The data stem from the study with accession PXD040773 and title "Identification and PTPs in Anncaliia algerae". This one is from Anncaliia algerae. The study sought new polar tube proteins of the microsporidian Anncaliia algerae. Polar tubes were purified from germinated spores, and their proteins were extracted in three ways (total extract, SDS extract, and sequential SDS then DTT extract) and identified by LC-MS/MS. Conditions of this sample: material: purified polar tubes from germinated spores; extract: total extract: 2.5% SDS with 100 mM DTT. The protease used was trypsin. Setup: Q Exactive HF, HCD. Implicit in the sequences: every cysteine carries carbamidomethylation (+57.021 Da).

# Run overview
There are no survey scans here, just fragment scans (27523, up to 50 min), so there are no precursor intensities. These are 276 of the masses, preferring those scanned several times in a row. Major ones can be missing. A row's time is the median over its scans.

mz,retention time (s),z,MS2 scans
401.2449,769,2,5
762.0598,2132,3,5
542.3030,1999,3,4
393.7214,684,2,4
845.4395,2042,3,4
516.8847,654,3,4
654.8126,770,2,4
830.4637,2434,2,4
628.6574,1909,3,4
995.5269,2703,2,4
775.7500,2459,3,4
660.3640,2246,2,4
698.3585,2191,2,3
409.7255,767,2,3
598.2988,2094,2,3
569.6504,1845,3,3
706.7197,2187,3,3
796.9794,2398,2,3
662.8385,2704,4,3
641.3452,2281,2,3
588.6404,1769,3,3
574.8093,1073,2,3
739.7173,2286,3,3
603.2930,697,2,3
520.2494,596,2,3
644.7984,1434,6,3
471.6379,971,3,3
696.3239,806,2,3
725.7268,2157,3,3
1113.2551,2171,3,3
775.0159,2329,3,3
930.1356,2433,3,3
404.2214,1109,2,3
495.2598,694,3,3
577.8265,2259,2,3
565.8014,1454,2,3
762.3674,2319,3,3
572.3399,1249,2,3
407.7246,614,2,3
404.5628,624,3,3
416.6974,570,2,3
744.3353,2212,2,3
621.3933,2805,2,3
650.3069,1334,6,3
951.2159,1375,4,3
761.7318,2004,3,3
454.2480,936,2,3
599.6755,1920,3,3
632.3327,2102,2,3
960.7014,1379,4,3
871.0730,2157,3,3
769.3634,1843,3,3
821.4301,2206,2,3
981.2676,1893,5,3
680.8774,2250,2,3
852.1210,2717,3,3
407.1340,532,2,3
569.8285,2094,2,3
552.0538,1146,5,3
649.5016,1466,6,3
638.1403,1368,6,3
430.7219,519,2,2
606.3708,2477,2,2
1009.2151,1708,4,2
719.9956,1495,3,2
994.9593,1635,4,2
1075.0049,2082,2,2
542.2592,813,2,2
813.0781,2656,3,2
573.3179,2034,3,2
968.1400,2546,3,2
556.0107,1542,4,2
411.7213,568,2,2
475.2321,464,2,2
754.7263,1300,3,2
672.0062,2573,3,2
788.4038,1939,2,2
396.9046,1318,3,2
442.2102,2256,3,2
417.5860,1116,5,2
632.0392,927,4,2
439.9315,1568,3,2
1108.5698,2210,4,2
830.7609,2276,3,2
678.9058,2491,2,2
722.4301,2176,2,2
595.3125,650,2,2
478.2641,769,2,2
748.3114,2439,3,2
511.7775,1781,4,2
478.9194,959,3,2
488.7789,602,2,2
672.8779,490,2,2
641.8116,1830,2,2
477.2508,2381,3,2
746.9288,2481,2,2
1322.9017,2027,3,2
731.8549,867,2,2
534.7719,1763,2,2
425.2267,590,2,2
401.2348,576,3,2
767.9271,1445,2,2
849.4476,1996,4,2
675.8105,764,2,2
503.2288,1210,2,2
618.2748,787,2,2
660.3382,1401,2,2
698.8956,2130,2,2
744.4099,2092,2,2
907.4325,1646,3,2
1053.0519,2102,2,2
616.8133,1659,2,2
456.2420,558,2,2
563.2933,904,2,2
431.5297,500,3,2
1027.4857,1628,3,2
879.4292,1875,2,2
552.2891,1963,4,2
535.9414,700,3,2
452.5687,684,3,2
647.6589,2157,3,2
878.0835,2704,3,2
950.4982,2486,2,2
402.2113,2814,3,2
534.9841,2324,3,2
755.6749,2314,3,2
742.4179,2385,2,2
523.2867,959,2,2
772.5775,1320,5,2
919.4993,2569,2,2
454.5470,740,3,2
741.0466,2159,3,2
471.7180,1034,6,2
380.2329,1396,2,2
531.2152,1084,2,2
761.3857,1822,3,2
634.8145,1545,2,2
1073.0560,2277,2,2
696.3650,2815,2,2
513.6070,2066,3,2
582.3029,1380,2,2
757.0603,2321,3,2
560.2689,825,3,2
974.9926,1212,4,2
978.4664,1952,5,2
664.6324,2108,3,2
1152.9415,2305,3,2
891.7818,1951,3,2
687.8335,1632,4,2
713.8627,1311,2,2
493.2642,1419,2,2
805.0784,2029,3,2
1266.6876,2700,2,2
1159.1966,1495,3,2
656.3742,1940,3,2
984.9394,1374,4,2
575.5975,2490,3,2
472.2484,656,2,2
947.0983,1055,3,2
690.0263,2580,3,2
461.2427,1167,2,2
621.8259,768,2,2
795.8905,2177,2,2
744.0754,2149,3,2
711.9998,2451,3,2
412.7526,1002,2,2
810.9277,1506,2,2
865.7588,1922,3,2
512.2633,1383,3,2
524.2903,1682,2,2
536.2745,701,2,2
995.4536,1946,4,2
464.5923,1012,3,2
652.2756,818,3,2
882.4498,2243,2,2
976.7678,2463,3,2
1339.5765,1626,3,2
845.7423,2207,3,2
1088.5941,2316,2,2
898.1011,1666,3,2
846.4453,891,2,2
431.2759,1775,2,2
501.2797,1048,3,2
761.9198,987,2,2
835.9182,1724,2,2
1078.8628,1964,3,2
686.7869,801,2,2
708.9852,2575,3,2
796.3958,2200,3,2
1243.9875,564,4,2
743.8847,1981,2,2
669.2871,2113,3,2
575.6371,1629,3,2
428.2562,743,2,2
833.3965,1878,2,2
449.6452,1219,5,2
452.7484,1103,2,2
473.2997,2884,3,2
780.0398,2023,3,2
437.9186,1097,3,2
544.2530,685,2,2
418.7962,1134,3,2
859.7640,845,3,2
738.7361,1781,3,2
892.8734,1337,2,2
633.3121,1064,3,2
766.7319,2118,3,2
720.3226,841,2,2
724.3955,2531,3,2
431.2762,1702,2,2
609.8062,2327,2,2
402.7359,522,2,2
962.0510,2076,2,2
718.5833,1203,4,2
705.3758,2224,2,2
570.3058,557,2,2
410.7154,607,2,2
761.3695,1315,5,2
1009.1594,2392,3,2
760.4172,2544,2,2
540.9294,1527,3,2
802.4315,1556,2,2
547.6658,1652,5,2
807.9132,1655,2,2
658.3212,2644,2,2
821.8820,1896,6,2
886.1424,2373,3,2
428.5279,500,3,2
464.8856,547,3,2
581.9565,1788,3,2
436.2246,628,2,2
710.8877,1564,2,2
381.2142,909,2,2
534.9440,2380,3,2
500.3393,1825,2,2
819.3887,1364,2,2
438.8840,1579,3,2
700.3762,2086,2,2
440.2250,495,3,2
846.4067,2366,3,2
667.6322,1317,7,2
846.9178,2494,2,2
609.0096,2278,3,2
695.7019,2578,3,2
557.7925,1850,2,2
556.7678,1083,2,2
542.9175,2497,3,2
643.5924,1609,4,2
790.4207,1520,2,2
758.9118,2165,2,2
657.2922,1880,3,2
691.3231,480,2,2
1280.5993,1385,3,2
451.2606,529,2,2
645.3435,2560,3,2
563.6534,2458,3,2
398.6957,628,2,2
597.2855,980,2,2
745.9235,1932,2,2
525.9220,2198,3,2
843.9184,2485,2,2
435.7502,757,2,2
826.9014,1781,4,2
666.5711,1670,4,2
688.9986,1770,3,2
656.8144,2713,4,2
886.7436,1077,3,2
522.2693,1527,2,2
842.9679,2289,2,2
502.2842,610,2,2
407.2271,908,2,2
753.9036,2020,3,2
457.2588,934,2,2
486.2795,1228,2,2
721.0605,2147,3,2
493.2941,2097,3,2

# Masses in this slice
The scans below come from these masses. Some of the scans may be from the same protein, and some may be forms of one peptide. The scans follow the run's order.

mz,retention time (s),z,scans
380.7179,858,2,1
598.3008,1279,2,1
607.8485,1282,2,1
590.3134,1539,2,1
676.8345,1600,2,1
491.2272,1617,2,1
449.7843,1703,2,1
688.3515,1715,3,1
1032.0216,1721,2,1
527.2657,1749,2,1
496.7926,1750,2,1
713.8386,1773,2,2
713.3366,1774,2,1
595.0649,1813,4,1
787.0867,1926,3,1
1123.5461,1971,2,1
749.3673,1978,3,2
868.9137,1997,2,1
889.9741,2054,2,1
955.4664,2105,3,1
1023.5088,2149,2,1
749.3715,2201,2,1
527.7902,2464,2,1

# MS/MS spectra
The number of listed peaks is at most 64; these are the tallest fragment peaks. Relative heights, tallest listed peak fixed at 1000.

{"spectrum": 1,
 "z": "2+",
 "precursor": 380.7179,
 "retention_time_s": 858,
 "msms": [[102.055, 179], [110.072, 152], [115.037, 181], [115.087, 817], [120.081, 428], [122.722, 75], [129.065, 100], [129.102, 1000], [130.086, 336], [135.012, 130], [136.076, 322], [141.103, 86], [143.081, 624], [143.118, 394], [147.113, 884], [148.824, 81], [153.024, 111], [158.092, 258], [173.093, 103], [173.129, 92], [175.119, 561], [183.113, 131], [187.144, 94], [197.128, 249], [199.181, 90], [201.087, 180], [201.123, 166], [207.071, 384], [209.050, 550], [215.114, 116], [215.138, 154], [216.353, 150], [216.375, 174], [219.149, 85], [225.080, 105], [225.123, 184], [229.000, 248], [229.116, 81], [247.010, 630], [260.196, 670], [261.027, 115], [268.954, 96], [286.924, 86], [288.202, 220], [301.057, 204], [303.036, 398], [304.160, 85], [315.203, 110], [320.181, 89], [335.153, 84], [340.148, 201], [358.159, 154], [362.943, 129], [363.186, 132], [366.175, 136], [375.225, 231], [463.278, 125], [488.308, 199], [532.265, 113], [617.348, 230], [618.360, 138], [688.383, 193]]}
Top hit: AAELDIK as its M+1 isotope [99%]
Peak annotations: 147.113 y1, 260.196 y2, 375.225 y3, 488.308 y4, 617.348 y5, 688.383 y6, 143.081 b2, 129.102 y1-H2O, 130.086 y1-NH3, 115.087 a2, 340.148 internal ELD-H2O, 358.159 internal ELD, 102.055 imm E

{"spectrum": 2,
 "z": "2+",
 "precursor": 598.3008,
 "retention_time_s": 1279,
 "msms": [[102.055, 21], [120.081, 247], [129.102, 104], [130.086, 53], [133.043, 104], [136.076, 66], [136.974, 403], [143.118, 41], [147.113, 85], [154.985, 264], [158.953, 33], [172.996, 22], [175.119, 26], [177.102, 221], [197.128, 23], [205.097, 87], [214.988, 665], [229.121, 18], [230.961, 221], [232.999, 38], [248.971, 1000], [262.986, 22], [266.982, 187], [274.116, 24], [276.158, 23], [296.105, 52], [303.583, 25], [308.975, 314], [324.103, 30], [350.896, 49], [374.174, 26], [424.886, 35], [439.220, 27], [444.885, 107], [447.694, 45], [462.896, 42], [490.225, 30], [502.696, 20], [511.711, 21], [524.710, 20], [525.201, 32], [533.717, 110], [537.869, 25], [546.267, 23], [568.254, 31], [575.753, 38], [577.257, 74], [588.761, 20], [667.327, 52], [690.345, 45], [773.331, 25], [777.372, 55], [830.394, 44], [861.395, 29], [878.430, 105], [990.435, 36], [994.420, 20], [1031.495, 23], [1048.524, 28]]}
Top hit: FGITSISNNDK [99%]
Peak annotations: 147.113 y1, 490.225 y4, 577.257 y5, 690.345 y6, 777.372 y7, 1048.524 y10, 205.097 b2, 129.102 y1-H2O, 130.086 y1-NH3, 861.395 y8-NH3, 177.102 a2, 120.081 imm F

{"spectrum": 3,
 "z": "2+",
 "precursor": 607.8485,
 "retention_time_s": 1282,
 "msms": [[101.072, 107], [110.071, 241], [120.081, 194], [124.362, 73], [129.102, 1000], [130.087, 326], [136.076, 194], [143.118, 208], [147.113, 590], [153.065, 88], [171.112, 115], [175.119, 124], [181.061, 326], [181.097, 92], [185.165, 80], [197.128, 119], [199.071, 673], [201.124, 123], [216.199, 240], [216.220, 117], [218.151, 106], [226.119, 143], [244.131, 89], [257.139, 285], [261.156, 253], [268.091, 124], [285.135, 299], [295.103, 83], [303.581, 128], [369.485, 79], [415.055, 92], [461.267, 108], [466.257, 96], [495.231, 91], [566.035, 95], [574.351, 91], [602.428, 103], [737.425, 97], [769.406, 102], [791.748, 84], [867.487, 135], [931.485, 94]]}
Top hit: GIIGHYTLVNK [99%]
Peak annotations: 147.113 y1, 261.156 y2, 574.351 y5, 737.425 y6, 931.485 y8, 466.257 y8^2+, 171.112 b2, 129.102 y1-H2O, 130.087 y1-NH3, 244.131 y2-NH3, 143.118 a2, 110.071 imm H, 136.076 imm Y

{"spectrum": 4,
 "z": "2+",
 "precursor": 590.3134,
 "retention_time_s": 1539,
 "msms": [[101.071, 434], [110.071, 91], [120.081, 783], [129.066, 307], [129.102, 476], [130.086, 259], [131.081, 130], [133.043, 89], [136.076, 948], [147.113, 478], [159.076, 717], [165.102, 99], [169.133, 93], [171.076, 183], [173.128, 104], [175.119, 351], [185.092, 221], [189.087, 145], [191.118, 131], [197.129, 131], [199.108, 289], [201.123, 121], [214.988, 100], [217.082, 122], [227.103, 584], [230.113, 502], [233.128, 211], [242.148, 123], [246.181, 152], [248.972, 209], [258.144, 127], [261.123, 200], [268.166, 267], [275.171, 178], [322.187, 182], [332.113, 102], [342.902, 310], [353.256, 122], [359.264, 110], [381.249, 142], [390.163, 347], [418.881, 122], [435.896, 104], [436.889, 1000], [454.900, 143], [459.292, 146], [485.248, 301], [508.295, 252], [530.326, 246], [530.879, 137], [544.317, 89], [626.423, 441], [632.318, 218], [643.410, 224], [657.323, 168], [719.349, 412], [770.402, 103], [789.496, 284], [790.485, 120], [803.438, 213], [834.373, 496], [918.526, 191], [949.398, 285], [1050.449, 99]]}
Top hit: TGAFCIAALQK [99%]
Peak annotations: 147.113 y1, 275.171 y2, 459.292 y4, 530.326 y5, 643.410 y6, 803.438 y7, 159.076 b2, 230.113 b3, 129.102 y1-H2O, 130.086 y1-NH3, 258.144 y2-NH3, 131.081 a2, 101.071 imm Q, 120.081 imm F, 133.043 imm C(cam)

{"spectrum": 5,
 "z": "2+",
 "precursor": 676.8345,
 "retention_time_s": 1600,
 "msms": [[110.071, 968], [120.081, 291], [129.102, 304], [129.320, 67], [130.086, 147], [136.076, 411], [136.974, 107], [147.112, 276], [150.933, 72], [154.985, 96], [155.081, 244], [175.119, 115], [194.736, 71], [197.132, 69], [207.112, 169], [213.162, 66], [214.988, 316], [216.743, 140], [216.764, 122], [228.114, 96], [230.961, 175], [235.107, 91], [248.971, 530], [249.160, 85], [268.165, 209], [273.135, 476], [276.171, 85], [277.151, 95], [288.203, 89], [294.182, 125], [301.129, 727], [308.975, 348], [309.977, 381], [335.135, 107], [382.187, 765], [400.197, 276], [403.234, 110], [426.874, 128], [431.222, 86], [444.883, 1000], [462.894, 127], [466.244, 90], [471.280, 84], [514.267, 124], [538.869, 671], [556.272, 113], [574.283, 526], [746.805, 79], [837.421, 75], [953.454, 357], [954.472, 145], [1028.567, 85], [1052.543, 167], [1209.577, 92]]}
Top hit: HYVPDINGYFK [99%]
Peak annotations: 147.112 y1, 294.182 y2, 514.267 y4, 953.454 y8, 1052.543 y9, 301.129 b2, 400.197 b3, 129.102 y1-H2O, 130.086 y1-NH3, 276.171 y2-H2O, 277.151 y2-NH3, 382.187 b3-H2O, 273.135 a2, 335.135 internal NGY, 110.071 imm H, 120.081 imm F, 136.076 imm Y

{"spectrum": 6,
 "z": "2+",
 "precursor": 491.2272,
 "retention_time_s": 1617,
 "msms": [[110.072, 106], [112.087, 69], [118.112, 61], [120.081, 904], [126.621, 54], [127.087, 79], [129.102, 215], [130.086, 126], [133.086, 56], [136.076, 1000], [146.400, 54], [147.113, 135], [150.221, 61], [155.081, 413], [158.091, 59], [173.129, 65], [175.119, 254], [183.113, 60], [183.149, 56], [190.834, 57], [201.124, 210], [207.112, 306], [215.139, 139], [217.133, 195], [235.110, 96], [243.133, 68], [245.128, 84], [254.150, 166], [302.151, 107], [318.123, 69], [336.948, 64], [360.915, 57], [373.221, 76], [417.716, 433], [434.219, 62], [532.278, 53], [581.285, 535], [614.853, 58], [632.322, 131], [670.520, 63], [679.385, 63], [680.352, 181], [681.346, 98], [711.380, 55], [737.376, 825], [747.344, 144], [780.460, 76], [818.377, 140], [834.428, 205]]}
Top hit: YADFYFR [90%]
Peak annotations: 175.119 y1, 632.322 y4, 747.344 y5, 818.377 y6, 235.110 b2, 158.091 y1-NH3, 207.112 a2, 112.087 imm R-NH3, 120.081 imm F, 136.076 imm Y

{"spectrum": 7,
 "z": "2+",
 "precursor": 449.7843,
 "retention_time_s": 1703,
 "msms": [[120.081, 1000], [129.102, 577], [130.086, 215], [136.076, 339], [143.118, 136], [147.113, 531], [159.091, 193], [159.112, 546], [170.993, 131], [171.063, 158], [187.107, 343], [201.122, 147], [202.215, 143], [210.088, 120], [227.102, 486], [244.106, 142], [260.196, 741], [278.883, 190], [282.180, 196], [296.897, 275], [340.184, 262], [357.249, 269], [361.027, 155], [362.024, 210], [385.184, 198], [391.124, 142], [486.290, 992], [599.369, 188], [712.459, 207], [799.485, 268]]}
Top hit: VSLLPEIK [98%]
Peak annotations: 147.113 y1, 260.196 y2, 486.290 y4, 599.369 y5, 712.459 y6, 799.485 y7, 187.107 b2, 129.102 y1-H2O, 130.086 y1-NH3, 282.180 b3-H2O, 159.112 a2, 201.122 internal SL, 227.102 internal PE, 340.184 internal LPE

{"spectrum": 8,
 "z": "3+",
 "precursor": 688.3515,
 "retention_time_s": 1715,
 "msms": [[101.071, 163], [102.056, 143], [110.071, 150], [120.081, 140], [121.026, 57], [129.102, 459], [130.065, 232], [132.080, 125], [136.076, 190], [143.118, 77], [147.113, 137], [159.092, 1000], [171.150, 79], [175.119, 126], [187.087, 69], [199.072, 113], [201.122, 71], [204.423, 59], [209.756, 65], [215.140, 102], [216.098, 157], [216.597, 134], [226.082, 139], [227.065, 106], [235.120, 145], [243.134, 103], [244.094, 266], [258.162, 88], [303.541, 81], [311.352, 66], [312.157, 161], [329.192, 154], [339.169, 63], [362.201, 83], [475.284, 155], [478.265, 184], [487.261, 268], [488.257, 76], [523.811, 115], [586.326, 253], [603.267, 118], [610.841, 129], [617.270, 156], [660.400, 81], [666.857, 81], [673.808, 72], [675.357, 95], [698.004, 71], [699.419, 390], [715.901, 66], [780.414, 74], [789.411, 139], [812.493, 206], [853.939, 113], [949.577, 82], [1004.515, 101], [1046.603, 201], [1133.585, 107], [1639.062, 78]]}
Top hit: QDIEDLESSPHIIVGTPGR [99%]
Peak annotations: 175.119 y1, 329.192 y3, 487.261 y5, 586.326 y6, 699.419 y7, 812.493 y8, 475.284 y9^2+, 1046.603 y10, 523.811 y10^2+, 610.841 y12^2+, 675.357 y13^2+, 789.411 y15^2+, 853.939 y16^2+, 244.094 b2, 666.857 y13-NH3^2+, 780.414 y15-H2O^2+, 226.082 b2-H2O, 227.065 b2-NH3, 339.169 b3-H2O, 617.270 b11-H2O^2+, 673.808 b12-H2O^2+, 101.071 a1, 216.098 a2, 215.140 internal IE-CO, 235.120 internal PH, 243.134 internal IE, 102.056 imm E, 110.071 imm H

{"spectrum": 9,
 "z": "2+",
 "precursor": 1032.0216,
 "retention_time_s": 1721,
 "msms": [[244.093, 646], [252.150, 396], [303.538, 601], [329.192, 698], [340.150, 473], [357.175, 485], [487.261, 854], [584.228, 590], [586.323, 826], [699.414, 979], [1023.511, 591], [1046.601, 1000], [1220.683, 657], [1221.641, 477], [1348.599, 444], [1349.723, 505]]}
Same neutral mass as scan 8, at another charge and at about the same time. Shared peaks include scan 8's b2, y3, y5, y6, y7 and y10.
Top hit: QDIEDLESSPHIIVGTPGR [99%]
Peak annotations: 329.192 y3, 487.261 y5, 586.323 y6, 699.414 y7, 1046.601 y10, 1220.683 y12, 1349.723 y13, 244.093 b2, 357.175 b3, 340.150 b3-NH3, 584.228 b5-NH3, 1023.511 precursor-NH3^2+

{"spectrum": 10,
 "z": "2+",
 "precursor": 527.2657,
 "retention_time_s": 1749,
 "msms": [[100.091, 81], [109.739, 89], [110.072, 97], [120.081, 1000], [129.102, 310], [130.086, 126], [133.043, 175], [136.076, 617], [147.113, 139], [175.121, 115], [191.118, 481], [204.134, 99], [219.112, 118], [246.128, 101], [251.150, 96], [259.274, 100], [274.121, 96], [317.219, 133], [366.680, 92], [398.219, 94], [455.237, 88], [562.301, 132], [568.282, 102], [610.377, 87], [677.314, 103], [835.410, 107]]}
Top hit: AFCIMNLGK [99%]
Peak annotations: 147.113 y1, 204.134 y2, 317.219 y3, 562.301 y5, 835.410 y7, 219.112 b2, 129.102 y1-H2O, 130.086 y1-NH3, 191.118 a2, 246.128 internal CI-CO, 274.121 internal CI, 120.081 imm F, 133.043 imm C(cam)

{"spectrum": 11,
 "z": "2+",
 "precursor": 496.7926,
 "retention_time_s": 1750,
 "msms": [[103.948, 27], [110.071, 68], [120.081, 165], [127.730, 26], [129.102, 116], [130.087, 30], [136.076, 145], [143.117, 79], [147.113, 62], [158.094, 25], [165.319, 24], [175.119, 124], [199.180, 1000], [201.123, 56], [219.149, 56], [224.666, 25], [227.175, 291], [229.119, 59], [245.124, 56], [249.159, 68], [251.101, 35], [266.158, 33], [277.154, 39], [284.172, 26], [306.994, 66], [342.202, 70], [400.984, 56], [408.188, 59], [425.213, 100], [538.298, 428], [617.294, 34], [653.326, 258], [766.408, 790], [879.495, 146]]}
Top hit: IILDIYSR [99%]
Peak annotations: 175.119 y1, 425.213 y3, 538.298 y4, 653.326 y5, 766.408 y6, 879.495 y7, 227.175 b2, 158.094 y1-NH3, 245.124 y2-NH3, 408.188 y3-NH3, 199.180 a2, 201.123 internal LD-CO, 229.119 internal LD, 249.159 internal IY-CO, 251.101 internal YS, 277.154 internal IY, 342.202 internal ILD, 136.076 imm Y

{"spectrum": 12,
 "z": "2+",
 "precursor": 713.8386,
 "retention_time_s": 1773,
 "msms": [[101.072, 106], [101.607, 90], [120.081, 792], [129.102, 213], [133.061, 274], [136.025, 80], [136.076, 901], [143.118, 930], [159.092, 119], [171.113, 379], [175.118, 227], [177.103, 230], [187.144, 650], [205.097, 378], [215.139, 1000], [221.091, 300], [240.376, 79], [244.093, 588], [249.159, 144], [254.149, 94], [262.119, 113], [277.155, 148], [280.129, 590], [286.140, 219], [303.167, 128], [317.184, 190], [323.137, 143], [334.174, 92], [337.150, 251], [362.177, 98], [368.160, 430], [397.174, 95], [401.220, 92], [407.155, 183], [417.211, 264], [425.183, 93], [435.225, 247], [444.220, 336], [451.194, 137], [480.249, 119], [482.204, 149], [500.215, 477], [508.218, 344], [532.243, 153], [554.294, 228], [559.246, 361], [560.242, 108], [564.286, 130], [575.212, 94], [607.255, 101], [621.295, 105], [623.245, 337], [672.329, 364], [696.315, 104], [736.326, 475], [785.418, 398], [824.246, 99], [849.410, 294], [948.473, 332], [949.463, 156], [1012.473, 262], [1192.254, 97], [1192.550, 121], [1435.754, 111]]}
Top hit: GIDQYLIDM(+15.99)GER as its M+1 isotope [99%]
Peak annotations: 175.118 y1, 508.218 y4, 623.245 y5, 736.326 y6, 849.410 y7, 1012.473 y8, 171.113 b2, 286.140 b3, 444.220 y4-CH4SO, 948.473 y8-CH4SO, 397.174 b4-NH3, 559.246 b5-H2O, 560.242 b5-NH3, 672.329 b6-H2O, 785.418 b7-H2O, 143.118 a2, 407.155 internal DQY, 101.072 imm Q, 136.076 imm Y

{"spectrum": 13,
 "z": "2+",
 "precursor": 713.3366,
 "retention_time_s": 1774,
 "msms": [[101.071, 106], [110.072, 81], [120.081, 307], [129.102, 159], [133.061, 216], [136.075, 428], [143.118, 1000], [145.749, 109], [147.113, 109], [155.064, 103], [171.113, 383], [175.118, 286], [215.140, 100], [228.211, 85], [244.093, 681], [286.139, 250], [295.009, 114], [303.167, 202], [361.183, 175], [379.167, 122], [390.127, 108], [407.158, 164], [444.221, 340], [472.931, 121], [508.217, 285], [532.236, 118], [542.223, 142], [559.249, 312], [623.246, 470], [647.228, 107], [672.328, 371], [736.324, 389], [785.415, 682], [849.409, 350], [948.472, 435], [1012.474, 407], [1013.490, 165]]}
Top hit: GIDQYLIDM(+15.99)GER [99%]
Peak annotations: 175.118 y1, 361.183 y3, 508.217 y4, 623.246 y5, 736.324 y6, 849.409 y7, 1012.474 y8, 171.113 b2, 286.139 b3, 444.221 y4-CH4SO, 948.472 y8-CH4SO, 559.249 b5-H2O, 672.328 b6-H2O, 785.415 b7-H2O, 143.118 a2, 244.093 internal DQ, 407.158 internal DQY, 101.071 imm Q, 136.075 imm Y

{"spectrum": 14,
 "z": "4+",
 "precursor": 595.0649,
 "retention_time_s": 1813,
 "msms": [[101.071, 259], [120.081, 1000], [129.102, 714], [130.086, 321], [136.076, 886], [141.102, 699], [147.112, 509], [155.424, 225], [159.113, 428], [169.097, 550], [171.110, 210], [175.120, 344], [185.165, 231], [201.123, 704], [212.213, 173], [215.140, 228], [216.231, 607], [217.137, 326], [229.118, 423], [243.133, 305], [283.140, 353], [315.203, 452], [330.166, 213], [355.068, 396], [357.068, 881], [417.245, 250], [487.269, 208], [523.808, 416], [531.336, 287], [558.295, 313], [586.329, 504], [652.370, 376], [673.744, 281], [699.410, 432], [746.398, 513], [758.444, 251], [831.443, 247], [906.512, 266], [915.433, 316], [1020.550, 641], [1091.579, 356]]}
Compared with scan 8, this peptide measures about 314.20 Da heavier. The peaks in common include that scan's y1, y5, y6, y7 and y10^2+. Moved by the same mass: scan 8's b2 to 558.295 (b5 here).
Top hit: SVKQDIEDLESSPHIIVGTPGR [90%]
Peak annotations: 175.120 y1, 487.269 y5, 586.329 y6, 699.410 y7, 523.808 y10^2+, 315.203 b3, 558.295 b5, 915.433 b8, 169.097 b2-H2O, 159.113 a2, 330.166 internal LES, 101.071 imm Q

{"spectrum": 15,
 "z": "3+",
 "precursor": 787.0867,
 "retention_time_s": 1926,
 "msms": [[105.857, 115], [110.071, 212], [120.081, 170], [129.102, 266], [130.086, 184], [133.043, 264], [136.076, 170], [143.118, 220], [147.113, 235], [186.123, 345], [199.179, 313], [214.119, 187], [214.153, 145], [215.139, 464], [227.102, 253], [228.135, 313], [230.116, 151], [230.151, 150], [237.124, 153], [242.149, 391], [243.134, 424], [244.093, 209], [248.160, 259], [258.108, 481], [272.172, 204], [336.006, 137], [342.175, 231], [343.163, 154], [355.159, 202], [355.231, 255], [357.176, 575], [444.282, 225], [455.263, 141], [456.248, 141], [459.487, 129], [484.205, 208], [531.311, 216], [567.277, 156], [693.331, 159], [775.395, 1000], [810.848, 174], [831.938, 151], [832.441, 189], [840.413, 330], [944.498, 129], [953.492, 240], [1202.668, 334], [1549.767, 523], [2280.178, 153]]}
Top hit: IENVQLIPEQELLGHDSPVTK [99%]
Peak annotations: 147.113 y1, 248.160 y2, 444.282 y4, 531.311 y5, 840.413 y8, 953.492 y9, 1549.767 y14, 775.395 y14^2+, 831.938 y15^2+, 243.134 b2, 357.176 b3, 456.248 b4, 129.102 y1-H2O, 130.086 y1-NH3, 230.151 y2-H2O, 567.277 b5-NH3, 215.139 a2, 186.123 internal NV-CO, 214.119 internal NV, 214.153 internal QL-CO, 227.102 internal PE, 228.135 internal VQ, 242.149 internal QL, 244.093 internal EN, 258.108 internal EQ, 342.175 internal NVQ, 343.163 internal ENV, 355.159 internal PEQ, 355.231 internal QLI, 455.263 internal NVQL, 484.205 internal PEQE, 110.071 imm H, 832.441 y15^2+ 13C

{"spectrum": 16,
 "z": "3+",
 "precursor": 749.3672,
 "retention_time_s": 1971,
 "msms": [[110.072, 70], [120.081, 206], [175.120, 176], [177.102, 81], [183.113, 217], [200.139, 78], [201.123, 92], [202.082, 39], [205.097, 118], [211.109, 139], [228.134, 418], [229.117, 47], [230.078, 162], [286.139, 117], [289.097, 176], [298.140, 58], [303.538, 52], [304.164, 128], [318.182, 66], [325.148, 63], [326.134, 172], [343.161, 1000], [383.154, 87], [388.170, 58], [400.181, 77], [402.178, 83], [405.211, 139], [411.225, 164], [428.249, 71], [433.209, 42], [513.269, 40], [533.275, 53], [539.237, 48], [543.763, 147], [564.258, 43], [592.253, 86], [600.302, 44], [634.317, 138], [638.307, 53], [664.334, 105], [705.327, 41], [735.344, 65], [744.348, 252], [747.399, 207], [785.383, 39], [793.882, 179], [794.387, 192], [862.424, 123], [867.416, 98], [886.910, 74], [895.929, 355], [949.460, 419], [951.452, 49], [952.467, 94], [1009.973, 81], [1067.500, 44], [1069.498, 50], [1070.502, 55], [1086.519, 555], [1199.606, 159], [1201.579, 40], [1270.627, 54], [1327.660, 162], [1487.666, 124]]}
Top hit: LNDLGFVCGAIHSDLTQTER [99%]
Peak annotations: 175.120 y1, 304.164 y2, 405.211 y3, 533.275 y4, 634.317 y5, 747.399 y6, 862.424 y7, 949.460 y8, 1086.519 y9, 543.763 y9^2+, 1199.606 y10, 600.302 y10^2+, 1270.627 y11, 1327.660 y12, 664.334 y12^2+, 744.348 y13^2+, 793.882 y14^2+, 867.416 y15^2+, 895.929 y16^2+, 952.467 y17^2+, 1009.973 y18^2+, 228.134 b2, 343.161 b3, 513.269 b5, 1069.498 y9-NH3, 735.344 y13-H2O^2+, 785.383 y14-NH3^2+, 886.910 y16-H2O^2+, 211.109 b2-NH3, 325.148 b3-H2O, 326.134 b3-NH3, 200.139 a2, 177.102 internal GF-CO, 201.123 internal DL-CO, 202.082 internal ND-CO, 205.097 internal GF, 229.117 internal DL, 230.078 internal ND, 286.139 internal DLG, 289.097 internal CGA, 318.182 internal LGF, 400.181 internal NDLG, 402.178 internal CGAI, 433.209 internal DLGF, 110.072 imm H, 120.081 imm F, 794.387 y14^2+ 13C, 1070.502 y9-NH3 13C

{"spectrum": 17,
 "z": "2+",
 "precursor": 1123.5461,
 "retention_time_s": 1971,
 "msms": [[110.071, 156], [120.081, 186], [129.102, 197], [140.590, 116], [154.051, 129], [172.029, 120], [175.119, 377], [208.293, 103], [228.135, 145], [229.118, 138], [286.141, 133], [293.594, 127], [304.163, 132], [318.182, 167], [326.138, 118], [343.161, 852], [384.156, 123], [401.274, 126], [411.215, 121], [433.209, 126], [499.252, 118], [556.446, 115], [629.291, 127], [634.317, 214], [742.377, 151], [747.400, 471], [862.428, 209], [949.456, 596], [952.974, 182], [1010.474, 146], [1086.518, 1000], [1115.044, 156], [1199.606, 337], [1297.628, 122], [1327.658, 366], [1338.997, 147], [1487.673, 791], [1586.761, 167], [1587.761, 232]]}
The same neutral mass as scan 16, at another charge and at about the same time. Shared peaks include scan 16's y2, y5, y6, y7, y8, y9, y10 and y12.
Top hit: LNDLGFVCGAIHSDLTQTER [99%]
Peak annotations: 175.119 y1, 304.163 y2, 634.317 y5, 747.400 y6, 862.428 y7, 949.456 y8, 1086.518 y9, 1199.606 y10, 1327.658 y12, 1487.673 y13, 1586.761 y14, 228.135 b2, 343.161 b3, 1297.628 b12, 326.138 b3-NH3, 742.377 b7-NH3, 1115.044 precursor-NH3^2+, 229.118 internal DL, 286.141 internal DLG, 318.182 internal LGF, 433.209 internal DLGF, 110.071 imm H, 120.081 imm F, 1587.761 y14 13C

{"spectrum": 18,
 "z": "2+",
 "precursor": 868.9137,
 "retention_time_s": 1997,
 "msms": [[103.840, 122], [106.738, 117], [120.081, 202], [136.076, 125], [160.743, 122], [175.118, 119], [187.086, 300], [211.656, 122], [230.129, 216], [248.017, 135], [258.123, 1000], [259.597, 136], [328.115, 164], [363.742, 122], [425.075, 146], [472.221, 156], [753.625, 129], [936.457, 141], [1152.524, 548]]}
Top hit: AWVDISESNQFDVAR [90%]
Peak annotations: 175.118 y1, 936.457 y8, 1152.524 y10, 258.123 b2, 472.221 b4, 230.129 a2, 120.081 imm F

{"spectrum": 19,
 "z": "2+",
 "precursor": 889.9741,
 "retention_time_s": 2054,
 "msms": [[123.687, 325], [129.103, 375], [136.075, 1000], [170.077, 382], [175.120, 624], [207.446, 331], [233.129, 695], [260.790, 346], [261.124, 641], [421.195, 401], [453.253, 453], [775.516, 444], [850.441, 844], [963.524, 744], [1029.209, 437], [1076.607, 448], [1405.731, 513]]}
Top hit: YPINQSIIFVNTVDR [90%]
Peak annotations: 175.120 y1, 850.441 y7, 963.524 y8, 1076.607 y9, 1405.731 y12, 261.124 b2, 233.129 a2, 136.075 imm Y

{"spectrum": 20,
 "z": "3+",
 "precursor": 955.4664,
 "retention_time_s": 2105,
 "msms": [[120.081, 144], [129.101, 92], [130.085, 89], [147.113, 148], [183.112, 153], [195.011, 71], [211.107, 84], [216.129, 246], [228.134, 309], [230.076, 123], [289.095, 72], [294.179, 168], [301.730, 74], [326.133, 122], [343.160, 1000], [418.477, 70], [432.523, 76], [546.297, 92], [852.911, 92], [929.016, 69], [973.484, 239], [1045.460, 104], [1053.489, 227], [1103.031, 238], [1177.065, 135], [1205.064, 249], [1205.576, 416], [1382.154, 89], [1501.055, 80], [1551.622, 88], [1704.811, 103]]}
Relative to scan 16, this peptide measures about 618.30 Da heavier. Shared peaks include that scan's b2 and b3. Moved by the same mass, divided by the ion's charge: that scan's y9 to 1704.811 (y14 here), y9^2+ to 852.911 (y14^2+ here), y12^2+ to 973.484 (y17^2+ here), y13^2+ to 1053.489 (y18^2+ here), y14^2+ to 1103.031 (y19^2+ here).
Top hit: LNDLGFVCGAIHSDLTQTEREDVFK [90%]
Peak annotations: 147.113 y1, 294.179 y2, 1704.811 y14, 852.911 y14^2+, 973.484 y17^2+, 1053.489 y18^2+, 1103.031 y19^2+, 1205.064 y21^2+, 228.134 b2, 343.160 b3, 129.101 y1-H2O, 130.085 y1-NH3, 211.107 b2-NH3, 326.133 b3-NH3, 230.076 internal ND, 289.095 internal CGA, 120.081 imm F, 1205.576 y21^2+ 13C

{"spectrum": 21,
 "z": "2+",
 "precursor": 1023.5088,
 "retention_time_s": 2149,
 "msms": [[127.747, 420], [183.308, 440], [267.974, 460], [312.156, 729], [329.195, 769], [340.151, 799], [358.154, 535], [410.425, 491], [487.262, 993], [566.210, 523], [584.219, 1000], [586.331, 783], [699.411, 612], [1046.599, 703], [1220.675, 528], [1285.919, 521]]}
Relative to scan 9, this peptide measures about 17.03 Da lighter. Recurring here: scan 9's y3, y5, y6, y7 and y12. Shifted by that mass: scan 9's b3 to 340.151.
Top hit: (-17.03)-QDIEDLESSPHIIVGTPGR [90%]
Peak annotations: 329.195 y3, 487.262 y5, 586.331 y6, 699.411 y7, 1220.675 y12, 340.151 b3, 584.219 b5, 566.210 b5-H2O, 312.156 a3

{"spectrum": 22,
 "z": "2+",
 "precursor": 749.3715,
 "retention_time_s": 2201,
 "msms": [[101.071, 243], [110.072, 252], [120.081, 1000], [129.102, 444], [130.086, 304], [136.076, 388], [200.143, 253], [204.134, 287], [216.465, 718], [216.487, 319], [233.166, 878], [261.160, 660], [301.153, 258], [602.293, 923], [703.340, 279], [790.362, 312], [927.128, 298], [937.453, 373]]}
Top hit: IFSNVFSTPWDGK [99%]
Peak annotations: 204.134 y2, 602.293 y5, 703.340 y6, 261.160 b2, 129.102 y1-H2O, 130.086 y1-NH3, 301.153 y3-H2O, 233.166 a2, 120.081 imm F

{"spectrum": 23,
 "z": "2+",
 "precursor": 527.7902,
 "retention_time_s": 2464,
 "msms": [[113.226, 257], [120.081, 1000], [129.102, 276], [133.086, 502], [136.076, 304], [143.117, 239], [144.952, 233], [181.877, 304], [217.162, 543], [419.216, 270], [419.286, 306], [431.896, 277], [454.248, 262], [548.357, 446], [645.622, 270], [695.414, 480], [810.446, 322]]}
Top hit: FPDFFLIR [99%]
Peak annotations: 548.357 y4, 695.414 y5, 810.446 y6, 454.248 y7^2+, 120.081 imm F

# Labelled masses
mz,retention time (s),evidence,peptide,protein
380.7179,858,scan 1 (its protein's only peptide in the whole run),AAELDIK as its M+1 isotope,60S ribosomal protein L32 (A0A059F2R9) (rests on one peptide)
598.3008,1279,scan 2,FGITSISNNDK,Uncharacterized protein (A0A059F1L9)
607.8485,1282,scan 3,GIIGHYTLVNK,Uncharacterized protein (A0A059F1T9)
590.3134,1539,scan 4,TGAFCIAALQK,Uncharacterized protein (A0A059EXT2)
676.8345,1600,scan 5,HYVPDINGYFK,Uncharacterized protein (A0A059F1L9)
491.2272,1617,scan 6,YADFYFR,Eukaryotic translation initiation factor 4E (A0A059EWW8)
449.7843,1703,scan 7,VSLLPEIK,"Preprotein translocase, SecY subunit (A0A059F5E1)"
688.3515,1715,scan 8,QDIEDLESSPHIIVGTPGR,Uncharacterized protein (A0A059EXT2)
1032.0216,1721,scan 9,QDIEDLESSPHIIVGTPGR,Uncharacterized protein (A0A059EXT2)
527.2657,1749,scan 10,AFCIMNLGK,Uncharacterized protein (A0A059F1T9)
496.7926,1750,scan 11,IILDIYSR,Uncharacterized protein (A0A059EXT2)
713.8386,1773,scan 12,GIDQYLIDM(+15.99)GER as its M+1 isotope,Uncharacterized protein (A0A059EXT2)
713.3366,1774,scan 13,GIDQYLIDM(+15.99)GER,Uncharacterized protein (A0A059EXT2)
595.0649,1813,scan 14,SVKQDIEDLESSPHIIVGTPGR,Uncharacterized protein (A0A059EXT2)
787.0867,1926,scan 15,IENVQLIPEQELLGHDSPVTK,Uncharacterized protein (A0A059F1L9)
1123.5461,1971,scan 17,LNDLGFVCGAIHSDLTQTER,Uncharacterized protein (A0A059EXT2)
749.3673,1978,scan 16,LNDLGFVCGAIHSDLTQTER,Uncharacterized protein (A0A059EXT2)
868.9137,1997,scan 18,AWVDISESNQFDVAR,"Preprotein translocase, SecY subunit (A0A059F5E1)"
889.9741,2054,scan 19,YPINQSIIFVNTVDR,Uncharacterized protein (A0A059EXT2)
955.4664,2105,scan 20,LNDLGFVCGAIHSDLTQTEREDVFK,Uncharacterized protein (A0A059EXT2)
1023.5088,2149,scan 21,(-17.03)-QDIEDLESSPHIIVGTPGR,Uncharacterized protein (A0A059EXT2)
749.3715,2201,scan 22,IFSNVFSTPWDGK,Uncharacterized protein (A0A059F1T9)
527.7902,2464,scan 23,FPDFFLIR,"Preprotein translocase, SecY subunit (A0A059F5E1)"

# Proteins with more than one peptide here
- Scans 2, 5 and 15: 3 peptides of Uncharacterized protein (H312_01677, A0A059F1L9). These scans cover residues 34-54, 140-150 and 251-261 of its 269 residues.
- Scans 3, 10 and 22: 3 peptides of Uncharacterized protein (H312_01427, A0A059F1T9). These scans cover residues 165-175, 189-197 and 356-368 of its 421 residues.
- Scans 4, 8, 9, 11, 12, 13, 14, 16, 17, 19, 20 and 21: 8 peptides of Uncharacterized protein (H312_02877, A0A059EXT2). These scans cover residues 68-78, 124-145, 231-242, 256-278 and 286-310 of its 321 residues.
- Scans 7, 18 and 23: 3 peptides of Preprotein translocase, SecY subunit (H312_00227, A0A059F5E1). These scans cover residues 23-30, 322-329 and 385-399 of its 482 residues.